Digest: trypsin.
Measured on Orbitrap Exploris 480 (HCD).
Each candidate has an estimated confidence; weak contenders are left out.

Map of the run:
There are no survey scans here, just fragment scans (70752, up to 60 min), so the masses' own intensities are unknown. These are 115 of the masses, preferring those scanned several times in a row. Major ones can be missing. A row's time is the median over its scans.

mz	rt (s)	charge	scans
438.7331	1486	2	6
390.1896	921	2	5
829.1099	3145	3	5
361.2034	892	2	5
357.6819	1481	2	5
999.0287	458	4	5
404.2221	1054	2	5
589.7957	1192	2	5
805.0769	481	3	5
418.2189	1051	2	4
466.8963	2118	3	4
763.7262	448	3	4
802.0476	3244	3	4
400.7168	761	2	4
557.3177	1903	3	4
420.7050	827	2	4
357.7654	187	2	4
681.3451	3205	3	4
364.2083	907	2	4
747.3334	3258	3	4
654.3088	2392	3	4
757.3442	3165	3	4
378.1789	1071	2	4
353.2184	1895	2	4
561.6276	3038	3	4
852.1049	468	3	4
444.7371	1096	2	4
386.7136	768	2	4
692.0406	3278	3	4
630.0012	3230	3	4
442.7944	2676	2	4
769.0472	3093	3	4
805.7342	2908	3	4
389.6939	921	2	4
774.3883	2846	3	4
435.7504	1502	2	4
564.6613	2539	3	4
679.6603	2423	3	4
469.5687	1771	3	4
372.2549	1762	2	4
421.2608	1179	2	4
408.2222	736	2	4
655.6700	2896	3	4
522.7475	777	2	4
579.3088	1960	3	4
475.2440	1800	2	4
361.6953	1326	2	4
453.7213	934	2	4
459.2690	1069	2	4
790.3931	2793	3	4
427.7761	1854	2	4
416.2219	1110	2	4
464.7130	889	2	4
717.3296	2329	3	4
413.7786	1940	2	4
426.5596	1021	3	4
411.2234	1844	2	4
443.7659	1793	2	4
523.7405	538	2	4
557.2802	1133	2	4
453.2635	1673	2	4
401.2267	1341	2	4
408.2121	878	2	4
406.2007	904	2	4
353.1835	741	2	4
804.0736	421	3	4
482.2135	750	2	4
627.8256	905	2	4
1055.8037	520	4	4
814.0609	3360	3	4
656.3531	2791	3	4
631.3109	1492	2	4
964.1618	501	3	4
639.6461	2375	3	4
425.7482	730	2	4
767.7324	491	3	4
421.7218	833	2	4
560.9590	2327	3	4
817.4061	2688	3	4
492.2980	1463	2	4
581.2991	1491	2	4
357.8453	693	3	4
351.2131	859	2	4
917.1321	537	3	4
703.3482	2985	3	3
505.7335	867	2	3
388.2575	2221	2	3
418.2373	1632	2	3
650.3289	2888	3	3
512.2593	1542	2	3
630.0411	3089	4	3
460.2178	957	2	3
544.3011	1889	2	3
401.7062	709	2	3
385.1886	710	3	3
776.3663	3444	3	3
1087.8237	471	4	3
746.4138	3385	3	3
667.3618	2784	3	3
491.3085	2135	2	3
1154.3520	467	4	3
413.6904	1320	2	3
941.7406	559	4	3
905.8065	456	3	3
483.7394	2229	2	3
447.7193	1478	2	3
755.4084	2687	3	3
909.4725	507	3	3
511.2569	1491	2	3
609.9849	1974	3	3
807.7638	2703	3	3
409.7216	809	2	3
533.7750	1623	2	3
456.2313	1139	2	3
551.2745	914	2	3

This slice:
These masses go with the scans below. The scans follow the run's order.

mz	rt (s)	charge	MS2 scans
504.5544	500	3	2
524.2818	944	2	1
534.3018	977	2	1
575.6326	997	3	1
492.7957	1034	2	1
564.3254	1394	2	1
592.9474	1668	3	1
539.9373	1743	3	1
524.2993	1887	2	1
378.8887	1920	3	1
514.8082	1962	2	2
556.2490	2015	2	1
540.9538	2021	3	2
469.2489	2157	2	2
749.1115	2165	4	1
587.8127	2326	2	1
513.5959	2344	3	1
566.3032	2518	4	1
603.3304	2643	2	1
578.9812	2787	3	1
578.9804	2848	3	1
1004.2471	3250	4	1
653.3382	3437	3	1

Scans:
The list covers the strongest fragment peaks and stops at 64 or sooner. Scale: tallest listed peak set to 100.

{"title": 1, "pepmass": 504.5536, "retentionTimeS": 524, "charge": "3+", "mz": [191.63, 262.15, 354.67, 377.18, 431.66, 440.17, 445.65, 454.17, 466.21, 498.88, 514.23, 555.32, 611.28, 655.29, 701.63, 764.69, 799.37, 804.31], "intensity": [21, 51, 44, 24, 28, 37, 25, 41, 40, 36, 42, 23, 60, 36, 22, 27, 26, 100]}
Ion assignments: 262.15: y2+ +SR, 377.18: y3+ +D, 514.23: y4+ +H, 611.28: y5+ +P, 354.67: y6++ +P, 655.29: y11++, 466.21: y12+++ +S, 804.31: b7+, 498.88: precursor-NH3+++
Putative IDs:
1. DSSDRENPPHDSR 99%

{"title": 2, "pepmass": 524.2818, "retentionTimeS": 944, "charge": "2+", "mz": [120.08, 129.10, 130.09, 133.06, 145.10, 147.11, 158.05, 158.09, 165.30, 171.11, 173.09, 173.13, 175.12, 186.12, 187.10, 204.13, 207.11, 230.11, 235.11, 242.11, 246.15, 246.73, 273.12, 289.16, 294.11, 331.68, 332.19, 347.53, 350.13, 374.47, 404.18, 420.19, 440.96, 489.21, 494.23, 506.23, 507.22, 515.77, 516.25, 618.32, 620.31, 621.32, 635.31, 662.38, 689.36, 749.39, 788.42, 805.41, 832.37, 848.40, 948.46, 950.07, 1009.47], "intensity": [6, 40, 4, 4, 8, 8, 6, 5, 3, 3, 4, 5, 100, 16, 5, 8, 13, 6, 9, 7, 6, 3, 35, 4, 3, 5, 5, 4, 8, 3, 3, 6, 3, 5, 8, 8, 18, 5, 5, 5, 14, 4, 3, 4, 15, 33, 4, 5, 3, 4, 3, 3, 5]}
Ion assignments: -
Putative IDs: not identified

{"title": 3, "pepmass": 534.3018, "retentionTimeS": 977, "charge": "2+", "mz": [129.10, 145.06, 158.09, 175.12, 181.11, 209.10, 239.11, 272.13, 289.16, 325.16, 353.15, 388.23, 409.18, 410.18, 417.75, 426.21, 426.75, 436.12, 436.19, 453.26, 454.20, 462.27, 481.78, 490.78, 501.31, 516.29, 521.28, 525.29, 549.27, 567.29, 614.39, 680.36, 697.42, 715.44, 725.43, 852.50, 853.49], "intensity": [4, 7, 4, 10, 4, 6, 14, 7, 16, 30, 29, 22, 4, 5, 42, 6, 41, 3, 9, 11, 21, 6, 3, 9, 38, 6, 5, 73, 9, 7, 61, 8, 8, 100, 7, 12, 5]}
Ion assignments: 175.12: y1+ +R, 289.16: y3+ +GG, 388.23: y4+ +V, 501.31: y5+ +I, 614.39: y6+ +I, 715.44: y7+ +T, 852.50: y8+ +H, 426.75: y8++, 462.27: y9++ +A, 490.78: y10++ +G, 145.06: b2+ +SG, 353.15: b4+ +AH, 454.20: b5+ +T, 567.29: b6+ +I, 680.36: b7+ +I, 158.09: y1-NH3+, 272.13: y3-NH3+, 697.42: y7-H2O+, 417.75: y8-H2O++, 453.26: y9-H2O++, 481.78: y10-H2O++, 436.19: b5-H2O+, 549.27: b6-H2O+, 325.16: a4+, 426.21: a5+, 525.29: precursor-H2O++, 181.11: int(AH-CO), 209.10: int(AH), 239.11: int(HT)
Putative IDs:
1. SGAHTIIVGGR 99%

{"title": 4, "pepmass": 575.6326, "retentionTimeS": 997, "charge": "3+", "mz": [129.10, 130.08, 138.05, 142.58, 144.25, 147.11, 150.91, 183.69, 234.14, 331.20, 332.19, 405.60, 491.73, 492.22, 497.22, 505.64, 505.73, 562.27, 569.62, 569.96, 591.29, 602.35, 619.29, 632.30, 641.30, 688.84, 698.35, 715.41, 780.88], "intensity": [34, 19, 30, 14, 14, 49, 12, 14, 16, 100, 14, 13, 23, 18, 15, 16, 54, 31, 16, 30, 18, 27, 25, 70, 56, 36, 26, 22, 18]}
Ion assignments: 147.11: y1+ +K, 234.14: y2+ +S, 331.20: y3+ +P, 602.35: y6+ +GTI, 505.73: b9++, 562.27: b10++ +L, 641.30: b12++ +GT, 129.10: y1-H2O+, 130.08: y1-NH3+, 497.22: b9-NH3++, 632.30: b12-H2O++, 688.84: b13-H2O++, 780.88: b15-H2O++, 569.62: precursor-H2O+++, 569.96: precursor-NH3+++
Putative IDs:
1. RQVGGNC[+57.0215]THLGTIPSK 90%

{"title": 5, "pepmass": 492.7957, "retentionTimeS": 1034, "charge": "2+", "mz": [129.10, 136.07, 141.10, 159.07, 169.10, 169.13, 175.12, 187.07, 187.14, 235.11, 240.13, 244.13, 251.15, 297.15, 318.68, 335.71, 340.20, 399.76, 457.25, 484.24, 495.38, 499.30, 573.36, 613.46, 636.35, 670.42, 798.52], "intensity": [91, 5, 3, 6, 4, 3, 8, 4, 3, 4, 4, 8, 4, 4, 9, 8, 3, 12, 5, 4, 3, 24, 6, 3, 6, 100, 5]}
Ion assignments: 175.12: y1+ +R, 573.36: y5+, 670.42: y6+ +P, 335.71: y6++, 798.52: y7+ +K, 399.76: y7++, 187.07: b2+ +GE, 297.15: b3-H2O+, 159.07: a2+, 141.10: int(PA-CO), 169.10: int(PA)
Putative IDs:
1. GEKPALLTR 95%

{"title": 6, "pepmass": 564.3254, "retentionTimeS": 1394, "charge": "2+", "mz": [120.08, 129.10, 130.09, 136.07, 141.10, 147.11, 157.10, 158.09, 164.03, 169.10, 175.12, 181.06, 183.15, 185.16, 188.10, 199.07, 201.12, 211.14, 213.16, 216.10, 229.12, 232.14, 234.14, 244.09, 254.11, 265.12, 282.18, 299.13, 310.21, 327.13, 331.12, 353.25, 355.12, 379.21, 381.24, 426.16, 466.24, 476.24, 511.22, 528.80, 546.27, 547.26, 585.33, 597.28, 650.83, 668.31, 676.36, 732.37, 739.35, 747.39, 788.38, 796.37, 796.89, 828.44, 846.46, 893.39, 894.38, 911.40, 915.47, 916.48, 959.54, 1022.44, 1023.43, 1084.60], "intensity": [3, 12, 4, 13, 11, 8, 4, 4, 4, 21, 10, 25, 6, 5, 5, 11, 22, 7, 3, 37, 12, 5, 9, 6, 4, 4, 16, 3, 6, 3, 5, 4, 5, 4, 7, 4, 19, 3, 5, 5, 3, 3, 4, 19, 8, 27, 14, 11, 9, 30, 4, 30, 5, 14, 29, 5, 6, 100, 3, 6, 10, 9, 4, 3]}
Ion assignments: 147.11: y1+ +K, 476.24: y5+, 676.36: y7+ +IS, 747.39: y8+ +A, 846.46: y9+ +V, 959.54: y10+ +I, 528.80: y11++ +P, 169.10: b2+ +AP, 282.18: b3+ +I, 381.24: b4+ +V, 129.10: y1-H2O+, 130.09: y1-NH3+, 201.12: y2-NH3+, 141.10: a2+, 353.25: a4+, 310.21: int(PIV)
Putative IDs:
1. APIVAISGSNAK 99%

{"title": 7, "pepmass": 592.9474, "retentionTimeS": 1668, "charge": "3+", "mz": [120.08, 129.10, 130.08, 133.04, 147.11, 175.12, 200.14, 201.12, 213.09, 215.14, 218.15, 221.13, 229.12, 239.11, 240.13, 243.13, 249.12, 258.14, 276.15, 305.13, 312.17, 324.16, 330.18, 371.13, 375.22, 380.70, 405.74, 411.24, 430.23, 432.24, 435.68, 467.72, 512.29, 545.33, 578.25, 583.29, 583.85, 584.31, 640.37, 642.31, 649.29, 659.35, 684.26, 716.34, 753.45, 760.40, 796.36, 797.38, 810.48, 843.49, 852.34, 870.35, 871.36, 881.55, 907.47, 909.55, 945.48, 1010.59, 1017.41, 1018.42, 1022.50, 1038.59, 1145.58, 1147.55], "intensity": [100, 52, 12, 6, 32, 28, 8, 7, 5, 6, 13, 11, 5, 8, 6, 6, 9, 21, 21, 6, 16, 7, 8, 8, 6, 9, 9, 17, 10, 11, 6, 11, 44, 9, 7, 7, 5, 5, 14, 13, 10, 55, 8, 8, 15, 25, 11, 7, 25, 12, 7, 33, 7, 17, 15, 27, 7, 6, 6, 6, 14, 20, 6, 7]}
Ion assignments: 175.12: y1+ +R, 312.17: y2+ +H, 411.24: y3+ +V, 512.29: y4+ +T, 659.35: y5+ +F, 330.18: y5++, 760.40: y6+ +T, 380.70: y6++, 907.47: y7+ +F, 1022.50: y8+ +D, 324.16: b3+ +VSH, 870.35: b8+, 435.68: b8++, 1017.41: b9+ +F, 852.34: b8-H2O+, 201.12: int(TV), 221.13: int(FT-CO), 249.12: int(FT), 120.08: immonium F, 1018.42: b9+ isotope
Putative IDs:
1. VSHDNTTDFTFTVHR 99%

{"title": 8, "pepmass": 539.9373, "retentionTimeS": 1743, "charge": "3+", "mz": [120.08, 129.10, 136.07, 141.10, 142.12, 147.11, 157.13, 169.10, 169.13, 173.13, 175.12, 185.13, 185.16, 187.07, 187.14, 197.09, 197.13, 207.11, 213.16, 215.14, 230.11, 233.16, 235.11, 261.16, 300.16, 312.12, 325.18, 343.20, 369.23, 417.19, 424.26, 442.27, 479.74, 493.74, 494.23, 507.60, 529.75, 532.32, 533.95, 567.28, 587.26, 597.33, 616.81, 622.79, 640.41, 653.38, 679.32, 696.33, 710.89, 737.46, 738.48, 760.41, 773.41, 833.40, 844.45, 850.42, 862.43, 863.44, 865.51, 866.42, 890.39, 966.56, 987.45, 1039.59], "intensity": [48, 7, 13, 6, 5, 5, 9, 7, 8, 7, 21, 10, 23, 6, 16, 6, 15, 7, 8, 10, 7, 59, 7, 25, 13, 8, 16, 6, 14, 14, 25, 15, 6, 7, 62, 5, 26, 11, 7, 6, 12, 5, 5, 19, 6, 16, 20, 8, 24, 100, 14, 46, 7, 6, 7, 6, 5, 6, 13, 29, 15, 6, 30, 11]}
Ion assignments: 175.12: y1+ +R, 567.28: y4+ +QYT, 696.33: y5+ +E, 833.40: y6+ +H, 417.19: y6++, 890.39: y7+ +G, 987.45: y8+ +P, 494.23: y8++, 529.75: y9++ +A, 587.26: y10++ +D, 622.79: y11++ +A, 679.32: y12++ +I, 261.16: b2+ +FI, 233.16: a2+, 300.16: int(IAD), 120.08: immonium F, 136.07: immonium Y
Putative IDs:
1. FIIADAPGHEQYTR 99%

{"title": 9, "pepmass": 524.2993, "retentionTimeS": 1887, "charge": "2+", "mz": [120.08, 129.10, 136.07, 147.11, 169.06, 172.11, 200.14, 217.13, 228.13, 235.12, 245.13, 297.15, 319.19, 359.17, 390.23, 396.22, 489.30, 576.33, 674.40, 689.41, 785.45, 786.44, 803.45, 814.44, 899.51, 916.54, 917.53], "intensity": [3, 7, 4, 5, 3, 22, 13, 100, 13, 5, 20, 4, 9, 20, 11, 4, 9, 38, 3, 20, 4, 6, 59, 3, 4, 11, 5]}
Ion assignments: 147.11: y1+ +K, 319.19: y3+ +TA, 390.23: y4+ +A, 489.30: y5+ +V, 576.33: y6+ +S, 689.41: y7+ +I, 803.45: y8+ +N, 916.54: y9+ +L, 245.13: b2+ +ML, 359.17: b3+ +N, 129.10: y1-H2O+, 200.14: y2-H2O+, 899.51: y9-NH3+, 217.13: a2+, 228.13: int(LN)
Putative IDs:
1. MLNISVATAK 99%

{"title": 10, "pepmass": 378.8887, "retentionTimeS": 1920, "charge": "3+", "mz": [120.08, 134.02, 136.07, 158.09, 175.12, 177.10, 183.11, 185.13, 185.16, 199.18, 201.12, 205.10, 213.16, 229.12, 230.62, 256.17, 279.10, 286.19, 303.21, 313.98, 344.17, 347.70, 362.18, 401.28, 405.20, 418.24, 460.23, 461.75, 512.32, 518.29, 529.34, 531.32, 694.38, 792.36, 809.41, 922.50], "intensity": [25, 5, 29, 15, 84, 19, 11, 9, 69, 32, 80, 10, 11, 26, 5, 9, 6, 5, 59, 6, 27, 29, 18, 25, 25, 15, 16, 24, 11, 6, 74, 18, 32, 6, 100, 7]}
Ion assignments: 175.12: y1+ +R, 303.21: y2+ +K, 418.24: y3+ +D, 531.32: y4+ +L, 694.38: y5+ +Y, 347.70: y5++, 809.41: y6+ +D, 405.20: y6++, 922.50: y7+ +I, 461.75: y7++, 518.29: y8++ +I, 213.16: b2+ +VI, 158.09: y1-NH3+, 286.19: y2-NH3+, 185.16: a2+, 201.12: int(ID-CO), 229.12: int(ID), 279.10: int(DY), 136.07: immonium Y
Putative IDs:
1. VIIDYLDKR 99%

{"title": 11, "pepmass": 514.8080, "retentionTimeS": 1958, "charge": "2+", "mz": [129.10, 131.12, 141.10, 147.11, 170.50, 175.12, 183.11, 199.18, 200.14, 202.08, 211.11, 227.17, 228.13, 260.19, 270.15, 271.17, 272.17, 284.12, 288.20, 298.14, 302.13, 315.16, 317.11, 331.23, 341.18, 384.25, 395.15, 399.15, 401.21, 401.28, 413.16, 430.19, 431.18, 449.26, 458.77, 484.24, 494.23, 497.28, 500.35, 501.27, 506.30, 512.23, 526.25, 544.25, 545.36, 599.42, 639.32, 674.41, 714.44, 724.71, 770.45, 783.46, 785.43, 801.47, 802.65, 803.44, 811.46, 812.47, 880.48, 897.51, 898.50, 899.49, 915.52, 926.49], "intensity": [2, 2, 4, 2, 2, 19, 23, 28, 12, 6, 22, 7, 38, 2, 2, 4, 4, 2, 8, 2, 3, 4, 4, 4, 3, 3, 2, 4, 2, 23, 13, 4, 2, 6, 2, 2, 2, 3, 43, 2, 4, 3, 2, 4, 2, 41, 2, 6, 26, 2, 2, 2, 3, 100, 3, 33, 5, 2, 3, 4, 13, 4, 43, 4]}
Ion assignments: 175.12: y1+ +R, 288.20: y2+ +I, 401.28: y3+ +L, 500.35: y4+ +V, 599.42: y5+ +V, 714.44: y6+ +D, 801.47: y7+ +S, 915.52: y8+ +N, 228.13: b2+ +LN, 315.16: b3+ +S, 430.19: b4+ +D, 271.17: y2-NH3+, 384.25: y3-NH3+, 783.46: y7-H2O+, 449.26: y8-H2O++, 211.11: b2-NH3+, 298.14: b3-NH3+, 413.16: b4-NH3+, 512.23: b5-NH3+, 200.14: a2+, 199.18: int(LI-CO), 202.08: int(NS), 227.17: int(LI), 302.13: int(SDV), 317.11: int(NSD)
Putative IDs:
1. LNSDVVLIR 99%

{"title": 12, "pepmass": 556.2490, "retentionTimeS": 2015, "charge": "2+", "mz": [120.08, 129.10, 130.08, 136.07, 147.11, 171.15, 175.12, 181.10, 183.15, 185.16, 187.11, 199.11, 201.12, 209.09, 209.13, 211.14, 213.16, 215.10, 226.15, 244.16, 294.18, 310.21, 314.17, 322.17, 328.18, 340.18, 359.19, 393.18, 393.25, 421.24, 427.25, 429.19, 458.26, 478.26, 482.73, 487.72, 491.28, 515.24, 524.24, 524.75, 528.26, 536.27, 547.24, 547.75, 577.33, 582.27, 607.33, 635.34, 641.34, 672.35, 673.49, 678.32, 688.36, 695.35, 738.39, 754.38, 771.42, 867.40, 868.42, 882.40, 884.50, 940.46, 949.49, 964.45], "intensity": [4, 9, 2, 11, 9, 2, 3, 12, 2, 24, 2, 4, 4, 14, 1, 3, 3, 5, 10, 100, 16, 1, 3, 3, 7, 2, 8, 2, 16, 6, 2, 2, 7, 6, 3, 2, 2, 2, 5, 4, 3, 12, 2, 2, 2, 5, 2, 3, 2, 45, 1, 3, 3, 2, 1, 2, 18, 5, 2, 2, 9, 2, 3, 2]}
Ion assignments: 175.12: y1+ +R, 582.27: y4+ +FME, 695.35: y5+ +L, 867.40: y7+ +GD, 964.45: y8+ +P, 482.73: y8++, 678.32: y5-NH3+, 181.10: b2-CH4SO+, 547.24: precursor-H2O++, 120.08: immonium F
Putative IDs:
1. M[+15.9949]PGDLFMER 90%

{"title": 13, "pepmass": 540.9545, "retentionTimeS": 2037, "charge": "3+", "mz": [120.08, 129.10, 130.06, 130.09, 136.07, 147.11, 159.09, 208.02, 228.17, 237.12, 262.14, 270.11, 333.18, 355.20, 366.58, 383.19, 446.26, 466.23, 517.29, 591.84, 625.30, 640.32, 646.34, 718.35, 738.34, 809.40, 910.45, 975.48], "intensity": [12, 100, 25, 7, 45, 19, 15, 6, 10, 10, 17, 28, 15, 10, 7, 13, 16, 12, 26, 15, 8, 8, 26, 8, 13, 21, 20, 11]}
Ion assignments: 147.11: y1+ +K, 262.14: y2+ +D, 333.18: y3+ +A, 446.26: y4+ +L, 517.29: y5+ +A, 646.34: y6+ +E, 809.40: y7+ +Y, 910.45: y8+ +T, 228.17: b2+ +VK, 129.10: y1-H2O+, 130.09: y1-NH3+, 270.11: int(PGD), 136.07: immonium Y
Putative IDs:
1. VKPGDLTTYEALADK 99%

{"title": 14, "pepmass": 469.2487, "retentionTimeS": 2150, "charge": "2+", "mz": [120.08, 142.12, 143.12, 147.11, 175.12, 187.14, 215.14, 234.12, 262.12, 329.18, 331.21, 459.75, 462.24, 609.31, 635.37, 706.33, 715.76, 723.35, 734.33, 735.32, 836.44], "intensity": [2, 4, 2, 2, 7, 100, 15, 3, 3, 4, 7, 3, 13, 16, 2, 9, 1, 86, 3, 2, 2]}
Ion assignments: 175.12: y1+ +R, 331.21: y3+ +GV, 462.24: y4+ +M, 609.31: y5+ +F, 723.35: y6+ +N, 836.44: y7+ +I, 215.14: b2+ +TI, 329.18: b3+ +N, 706.33: y6-NH3+, 187.14: a2+, 234.12: int(NF-CO), 262.12: int(NF), 120.08: immonium F
Putative IDs:
1. TINFMGVR 99%

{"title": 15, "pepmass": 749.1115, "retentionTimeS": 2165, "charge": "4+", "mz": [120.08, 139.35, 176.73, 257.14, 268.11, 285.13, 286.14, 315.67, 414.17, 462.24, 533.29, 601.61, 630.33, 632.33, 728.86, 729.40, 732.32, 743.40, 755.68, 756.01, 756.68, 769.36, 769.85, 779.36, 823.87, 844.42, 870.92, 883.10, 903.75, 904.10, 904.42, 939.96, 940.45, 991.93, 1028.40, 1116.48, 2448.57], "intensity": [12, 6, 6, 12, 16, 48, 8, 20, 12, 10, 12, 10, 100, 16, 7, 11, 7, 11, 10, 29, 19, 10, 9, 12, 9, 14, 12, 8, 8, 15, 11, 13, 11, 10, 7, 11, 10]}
Ion assignments: 462.24: y4+, 533.29: y5+ +A, 630.33: y6+ +P, 315.67: y6++, 729.40: y7+ +V, 844.42: y8+ +D, 728.86: y14++, 870.92: y17++ +GIN, 903.75: y26+++, 285.13: b2+ +FH, 414.17: b3+ +E, 1116.48: b10+, 769.36: b14++, 601.61: b17+++ +HAG, 755.68: b21+++, 940.45: b27+++, 257.14: a2+, 120.08: immonium F
Putative IDs:
1. FHEAQDGFAIHGINHAGVTM[+15.9949]DVPAMVGR 90%

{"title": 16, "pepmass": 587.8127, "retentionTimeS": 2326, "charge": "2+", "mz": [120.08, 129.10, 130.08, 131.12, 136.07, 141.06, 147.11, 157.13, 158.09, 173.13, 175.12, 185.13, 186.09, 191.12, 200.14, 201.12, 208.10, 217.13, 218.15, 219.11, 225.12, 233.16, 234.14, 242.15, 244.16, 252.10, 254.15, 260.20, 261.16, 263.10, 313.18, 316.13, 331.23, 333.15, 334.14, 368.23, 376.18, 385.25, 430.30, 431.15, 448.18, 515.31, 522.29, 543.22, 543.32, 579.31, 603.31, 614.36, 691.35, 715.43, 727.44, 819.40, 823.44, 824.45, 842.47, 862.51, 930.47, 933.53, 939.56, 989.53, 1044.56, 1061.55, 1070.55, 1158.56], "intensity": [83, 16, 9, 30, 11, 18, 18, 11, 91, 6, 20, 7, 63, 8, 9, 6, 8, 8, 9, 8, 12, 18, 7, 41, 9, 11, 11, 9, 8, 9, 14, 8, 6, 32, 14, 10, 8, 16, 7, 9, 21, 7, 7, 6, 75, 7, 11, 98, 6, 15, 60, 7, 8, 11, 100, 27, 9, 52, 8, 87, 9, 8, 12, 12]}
Ion assignments: 175.12: y1+ +R, 385.25: y3+ +PL, 543.32: y5+ +GT, 614.36: y6+ +A, 727.44: y7+ +L, 842.47: y8+ +D, 989.53: y9+ +F, 186.09: b2+ +NA, 333.15: b3+ +F, 448.18: b4+ +D, 368.23: y3-NH3+, 824.45: y8-H2O+, 316.13: b3-NH3+, 431.15: b4-NH3+, 158.09: a2+, 157.13: int(LA-CO), 185.13: int(LA), 191.12: int(AF-CO), 219.11: int(AF), 263.10: int(FD), 334.14: int(AFD), 376.18: int(FDL), 120.08: immonium F
Putative IDs:
1. NAFDLAGTPLR 99%
Another precursor seems to contribute: LQAFEGVVIAK/2 at m/z 587.84, with 147.11: y1+, 218.15: y2+, 242.15: b2+, 313.18: b3+, 331.23: y3+, 430.30: y4+, 715.43: y7+, 933.53: y9+

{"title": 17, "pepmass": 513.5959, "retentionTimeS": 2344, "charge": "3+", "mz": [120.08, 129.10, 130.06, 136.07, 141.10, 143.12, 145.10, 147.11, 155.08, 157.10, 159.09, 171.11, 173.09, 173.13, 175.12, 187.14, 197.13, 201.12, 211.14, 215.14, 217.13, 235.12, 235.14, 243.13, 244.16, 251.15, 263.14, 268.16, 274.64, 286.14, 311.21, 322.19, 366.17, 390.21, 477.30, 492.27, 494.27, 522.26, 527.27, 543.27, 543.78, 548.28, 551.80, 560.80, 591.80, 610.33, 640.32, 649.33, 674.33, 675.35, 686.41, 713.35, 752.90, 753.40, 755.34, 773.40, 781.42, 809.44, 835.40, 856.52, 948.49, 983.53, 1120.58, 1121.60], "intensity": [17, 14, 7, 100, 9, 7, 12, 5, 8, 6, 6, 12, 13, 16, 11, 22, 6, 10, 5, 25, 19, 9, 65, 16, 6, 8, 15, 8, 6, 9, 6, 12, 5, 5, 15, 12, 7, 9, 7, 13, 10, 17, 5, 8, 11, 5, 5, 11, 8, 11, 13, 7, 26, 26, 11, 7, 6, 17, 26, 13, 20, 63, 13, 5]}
Ion assignments: 175.12: y1+ +R, 322.19: y2+ +F, 548.28: y4+ +PE, 274.64: y4++, 649.33: y5+ +T, 835.40: y6+ +W, 948.49: y7+ +L, 543.27: y8++ +H, 591.80: y9++ +P, 713.35: y11++ +EN, 243.13: b2+ +LE, 640.32: y10-NH3++, 215.14: a2+, 120.08: immonium F, 159.09: immonium W
Putative IDs:
1. LENPHLWTPEFR 99%

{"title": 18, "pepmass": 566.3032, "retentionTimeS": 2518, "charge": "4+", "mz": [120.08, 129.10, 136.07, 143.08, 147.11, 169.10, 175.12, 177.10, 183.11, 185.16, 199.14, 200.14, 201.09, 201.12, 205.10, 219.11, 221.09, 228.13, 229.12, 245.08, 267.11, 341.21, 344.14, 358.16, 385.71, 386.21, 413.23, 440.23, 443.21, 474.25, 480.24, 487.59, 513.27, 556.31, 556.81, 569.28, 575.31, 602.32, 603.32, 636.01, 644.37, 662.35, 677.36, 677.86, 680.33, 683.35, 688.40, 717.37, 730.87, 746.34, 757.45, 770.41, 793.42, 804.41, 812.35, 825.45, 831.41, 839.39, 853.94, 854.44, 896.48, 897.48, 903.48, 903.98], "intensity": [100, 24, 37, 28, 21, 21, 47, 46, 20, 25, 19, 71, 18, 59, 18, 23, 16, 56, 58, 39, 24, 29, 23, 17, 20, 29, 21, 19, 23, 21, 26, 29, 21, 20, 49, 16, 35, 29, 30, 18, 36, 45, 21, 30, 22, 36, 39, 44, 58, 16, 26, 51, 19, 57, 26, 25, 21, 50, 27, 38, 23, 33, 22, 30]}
Ion assignments: 175.12: y1+ +R, 575.31: y5+, 688.40: y6+ +I, 825.45: y7+ +H, 413.23: y7++, 662.35: y12++, 730.87: y13++ +H, 487.59: y13+++, 804.41: y14++ +F, 853.94: y15++ +V, 903.48: y16++ +V, 229.12: b2+ +ID, 358.16: b3+ +E, 201.12: a2+, 344.14: int(DEV), 120.08: immonium F, 854.44: y15++ isotope, 903.98: y16++ isotope
Putative IDs:
1. IDEVVVFHGLEAQHIESIAR 99%

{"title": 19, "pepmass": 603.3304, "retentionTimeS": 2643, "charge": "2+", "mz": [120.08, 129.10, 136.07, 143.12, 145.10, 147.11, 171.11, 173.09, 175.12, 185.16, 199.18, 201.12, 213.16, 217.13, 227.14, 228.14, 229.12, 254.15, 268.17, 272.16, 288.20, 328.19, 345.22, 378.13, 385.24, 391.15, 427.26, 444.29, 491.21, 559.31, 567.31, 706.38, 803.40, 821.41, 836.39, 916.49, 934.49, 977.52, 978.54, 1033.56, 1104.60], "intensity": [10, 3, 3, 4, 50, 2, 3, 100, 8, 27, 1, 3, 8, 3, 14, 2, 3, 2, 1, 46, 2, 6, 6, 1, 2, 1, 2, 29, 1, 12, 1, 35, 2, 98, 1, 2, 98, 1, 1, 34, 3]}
Ion assignments: 175.12: y1+ +R, 288.20: y2+ +L, 345.22: y3+ +G, 444.29: y4+ +V, 559.31: y5+ +D, 706.38: y6+ +F, 821.41: y7+ +D, 934.49: y8+ +I, 1033.56: y9+ +V, 1104.60: y10+ +A, 173.09: b2+ +TA, 272.16: b3+ +V, 385.24: b4+ +I, 427.26: y4-NH3+, 803.40: y7-H2O+, 916.49: y8-H2O+, 254.15: b3-H2O+, 145.10: a2+, 143.12: int(AV-CO), 171.11: int(AV), 185.16: int(VI-CO), 201.12: int(ID-CO), 213.16: int(VI), 229.12: int(ID), 378.13: int(DFD), 491.21: int(IDFD), 120.08: immonium F
Putative IDs:
1. TAVIDFDVGLR 99%

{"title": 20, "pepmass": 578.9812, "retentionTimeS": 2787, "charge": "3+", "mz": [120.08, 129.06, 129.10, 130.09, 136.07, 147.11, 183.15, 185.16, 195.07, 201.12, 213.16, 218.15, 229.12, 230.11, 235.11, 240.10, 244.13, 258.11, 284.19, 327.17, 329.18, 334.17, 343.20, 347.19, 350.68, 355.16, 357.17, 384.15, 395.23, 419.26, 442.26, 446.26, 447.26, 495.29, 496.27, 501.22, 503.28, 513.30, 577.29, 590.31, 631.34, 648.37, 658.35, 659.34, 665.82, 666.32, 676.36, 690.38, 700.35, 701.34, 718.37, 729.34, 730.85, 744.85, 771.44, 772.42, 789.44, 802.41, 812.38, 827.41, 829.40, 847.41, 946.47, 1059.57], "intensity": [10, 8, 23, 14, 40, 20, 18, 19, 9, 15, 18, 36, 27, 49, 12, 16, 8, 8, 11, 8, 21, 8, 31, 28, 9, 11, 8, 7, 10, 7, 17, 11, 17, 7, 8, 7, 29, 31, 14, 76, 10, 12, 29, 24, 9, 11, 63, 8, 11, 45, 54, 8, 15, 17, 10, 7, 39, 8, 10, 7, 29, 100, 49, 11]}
Ion assignments: 147.11: y1+ +K, 218.15: y2+ +A, 347.19: y3+ +E, 446.26: y4+ +V, 503.28: y5+ +G, 718.37: y7+ +NT, 847.41: y8+ +E, 946.47: y9+ +V, 1059.57: y10+ +L, 329.18: b3+ +SQL, 442.26: b4+ +I, 513.30: b5+ +A, 676.36: b6+ +Y, 789.44: b7+ +L, 129.10: y1-H2O+, 130.09: y1-NH3+, 201.12: y2-NH3+, 700.35: y7-H2O+, 701.34: y7-NH3+, 350.68: y7-H2O++, 829.40: y8-H2O+, 495.29: b5-H2O+, 496.27: b5-NH3+, 658.35: b6-H2O+, 659.34: b6-NH3+, 771.44: b7-H2O+, 772.42: b7-NH3+, 185.16: int(LV-CO), 213.16: int(LV), 229.12: int(VE), 235.11: int(AY), 357.17: int(GVEA), 447.26: int(AYLV), 136.07: immonium Y
Putative IDs:
1. SQLIAYLVENTGVEAK 98%

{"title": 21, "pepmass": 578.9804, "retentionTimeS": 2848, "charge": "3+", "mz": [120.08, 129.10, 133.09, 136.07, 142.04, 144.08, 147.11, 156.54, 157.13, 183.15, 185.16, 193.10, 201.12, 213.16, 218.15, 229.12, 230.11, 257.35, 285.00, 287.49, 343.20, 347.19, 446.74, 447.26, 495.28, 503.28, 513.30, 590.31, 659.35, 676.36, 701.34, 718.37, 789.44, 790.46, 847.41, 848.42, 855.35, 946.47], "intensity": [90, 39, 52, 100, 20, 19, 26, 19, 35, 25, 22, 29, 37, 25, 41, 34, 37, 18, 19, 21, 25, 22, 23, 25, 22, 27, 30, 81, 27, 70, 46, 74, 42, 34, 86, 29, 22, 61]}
Same precursor as scan 20. Shared peaks include scan 20's b7+, y1+, y2+, y3+, y5+, y7+, y8+ and y9+.
Ion assignments: 147.11: y1+ +K, 218.15: y2+ +A, 347.19: y3+ +E, 503.28: y5+ +GV, 718.37: y7+ +NT, 847.41: y8+ +E, 946.47: y9+ +V, 513.30: b5+, 676.36: b6+ +Y, 789.44: b7+ +L, 129.10: y1-H2O+, 201.12: y2-NH3+, 701.34: y7-NH3+, 495.28: b5-H2O+, 185.16: int(LV-CO), 213.16: int(LV), 229.12: int(VE), 447.26: int(AYLV), 136.07: immonium Y
Putative IDs:
1. SQLIAYLVENTGVEAK 98%

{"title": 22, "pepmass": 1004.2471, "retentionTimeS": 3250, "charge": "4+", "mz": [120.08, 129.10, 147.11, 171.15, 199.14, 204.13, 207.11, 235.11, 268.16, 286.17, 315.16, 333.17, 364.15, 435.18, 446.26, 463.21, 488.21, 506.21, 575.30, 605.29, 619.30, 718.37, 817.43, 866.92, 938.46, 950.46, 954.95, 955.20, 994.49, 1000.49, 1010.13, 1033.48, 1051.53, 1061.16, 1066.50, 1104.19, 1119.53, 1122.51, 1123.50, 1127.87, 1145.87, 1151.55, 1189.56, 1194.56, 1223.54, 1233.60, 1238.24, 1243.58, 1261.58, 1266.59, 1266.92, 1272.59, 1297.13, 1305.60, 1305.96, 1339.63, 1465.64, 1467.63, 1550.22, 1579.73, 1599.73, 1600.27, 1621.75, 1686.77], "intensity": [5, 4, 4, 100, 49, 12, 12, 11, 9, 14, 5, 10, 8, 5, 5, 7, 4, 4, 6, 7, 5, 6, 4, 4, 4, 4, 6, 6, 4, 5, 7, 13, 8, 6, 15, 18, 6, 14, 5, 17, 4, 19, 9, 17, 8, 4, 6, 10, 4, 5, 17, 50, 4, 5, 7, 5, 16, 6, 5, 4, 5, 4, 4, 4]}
Ion assignments: 147.11: y1+ +K, 204.13: y2+ +G, 333.17: y3+ +E, 446.26: y4+ +I, 575.30: y5+ +E, 1122.51: y10+, 1223.54: y11+ +T, 1465.64: y13+ +NQ, 1261.58: y22++, 1339.63: y23++ +R, 1033.48: y27+++, 1066.50: y28+++ +V, 1104.19: y29+++ +L, 1127.87: y30+++ +A, 1151.55: y31+++ +A, 1194.56: y32+++ +E, 1243.58: y33+++ +F, 1272.59: y34+++ +S, 1305.60: y35+++ +V, 199.14: b2+ +VV, 286.17: b3+ +S, 817.43: b8+, 129.10: y1-H2O+, 315.16: y3-H2O+, 1119.53: y20-H2O++, 268.16: b3-H2O+, 171.15: a2+, 207.11: int(SF-CO), 235.11: int(SF), 364.15: int(SFE), 435.18: int(SFEA), 463.21: int(VSFE), 120.08: immonium F
Putative IDs:
1. VVSFEAALVAYADREHAELLNHINQTGNFNDEIEGK 99%

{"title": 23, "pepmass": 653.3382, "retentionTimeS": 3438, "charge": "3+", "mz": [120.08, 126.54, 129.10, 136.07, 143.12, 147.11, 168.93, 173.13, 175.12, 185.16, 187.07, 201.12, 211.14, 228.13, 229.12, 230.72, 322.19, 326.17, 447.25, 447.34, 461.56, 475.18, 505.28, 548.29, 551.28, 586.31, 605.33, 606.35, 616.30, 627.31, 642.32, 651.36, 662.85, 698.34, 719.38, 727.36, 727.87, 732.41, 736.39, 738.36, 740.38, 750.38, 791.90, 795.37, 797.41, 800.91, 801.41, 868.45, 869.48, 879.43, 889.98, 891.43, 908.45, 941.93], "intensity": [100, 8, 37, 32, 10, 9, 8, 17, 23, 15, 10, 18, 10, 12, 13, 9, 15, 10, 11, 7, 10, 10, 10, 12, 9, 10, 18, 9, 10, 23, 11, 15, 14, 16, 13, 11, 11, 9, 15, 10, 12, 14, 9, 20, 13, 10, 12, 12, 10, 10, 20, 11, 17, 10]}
Ion assignments: -
Putative IDs: no reliable match

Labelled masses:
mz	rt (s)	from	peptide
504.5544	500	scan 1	DSSDRENPPHDSR
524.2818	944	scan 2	unlabelled
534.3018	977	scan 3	SGAHTIIVGGR
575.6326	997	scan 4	RQVGGNC[+57.0215]THLGTIPSK
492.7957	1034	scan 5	GEKPALLTR
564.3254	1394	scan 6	APIVAISGSNAK
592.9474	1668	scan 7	VSHDNTTDFTFTVHR
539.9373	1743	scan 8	FIIADAPGHEQYTR
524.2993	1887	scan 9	MLNISVATAK
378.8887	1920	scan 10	VIIDYLDKR
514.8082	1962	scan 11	LNSDVVLIR
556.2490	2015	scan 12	M[+15.9949]PGDLFMER
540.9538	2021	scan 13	VKPGDLTTYEALADK
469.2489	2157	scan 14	TINFMGVR
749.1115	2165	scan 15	FHEAQDGFAIHGINHAGVTM[+15.9949]DVPAMVGR
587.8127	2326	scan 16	NAFDLAGTPLR
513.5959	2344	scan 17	LENPHLWTPEFR
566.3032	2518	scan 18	IDEVVVFHGLEAQHIESIAR
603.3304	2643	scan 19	TAVIDFDVGLR
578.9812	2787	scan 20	SQLIAYLVENTGVEAK
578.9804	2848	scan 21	SQLIAYLVENTGVEAK
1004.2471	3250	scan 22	VVSFEAALVAYADREHAELLNHINQTGNFNDEIEGK
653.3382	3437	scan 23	unlabelled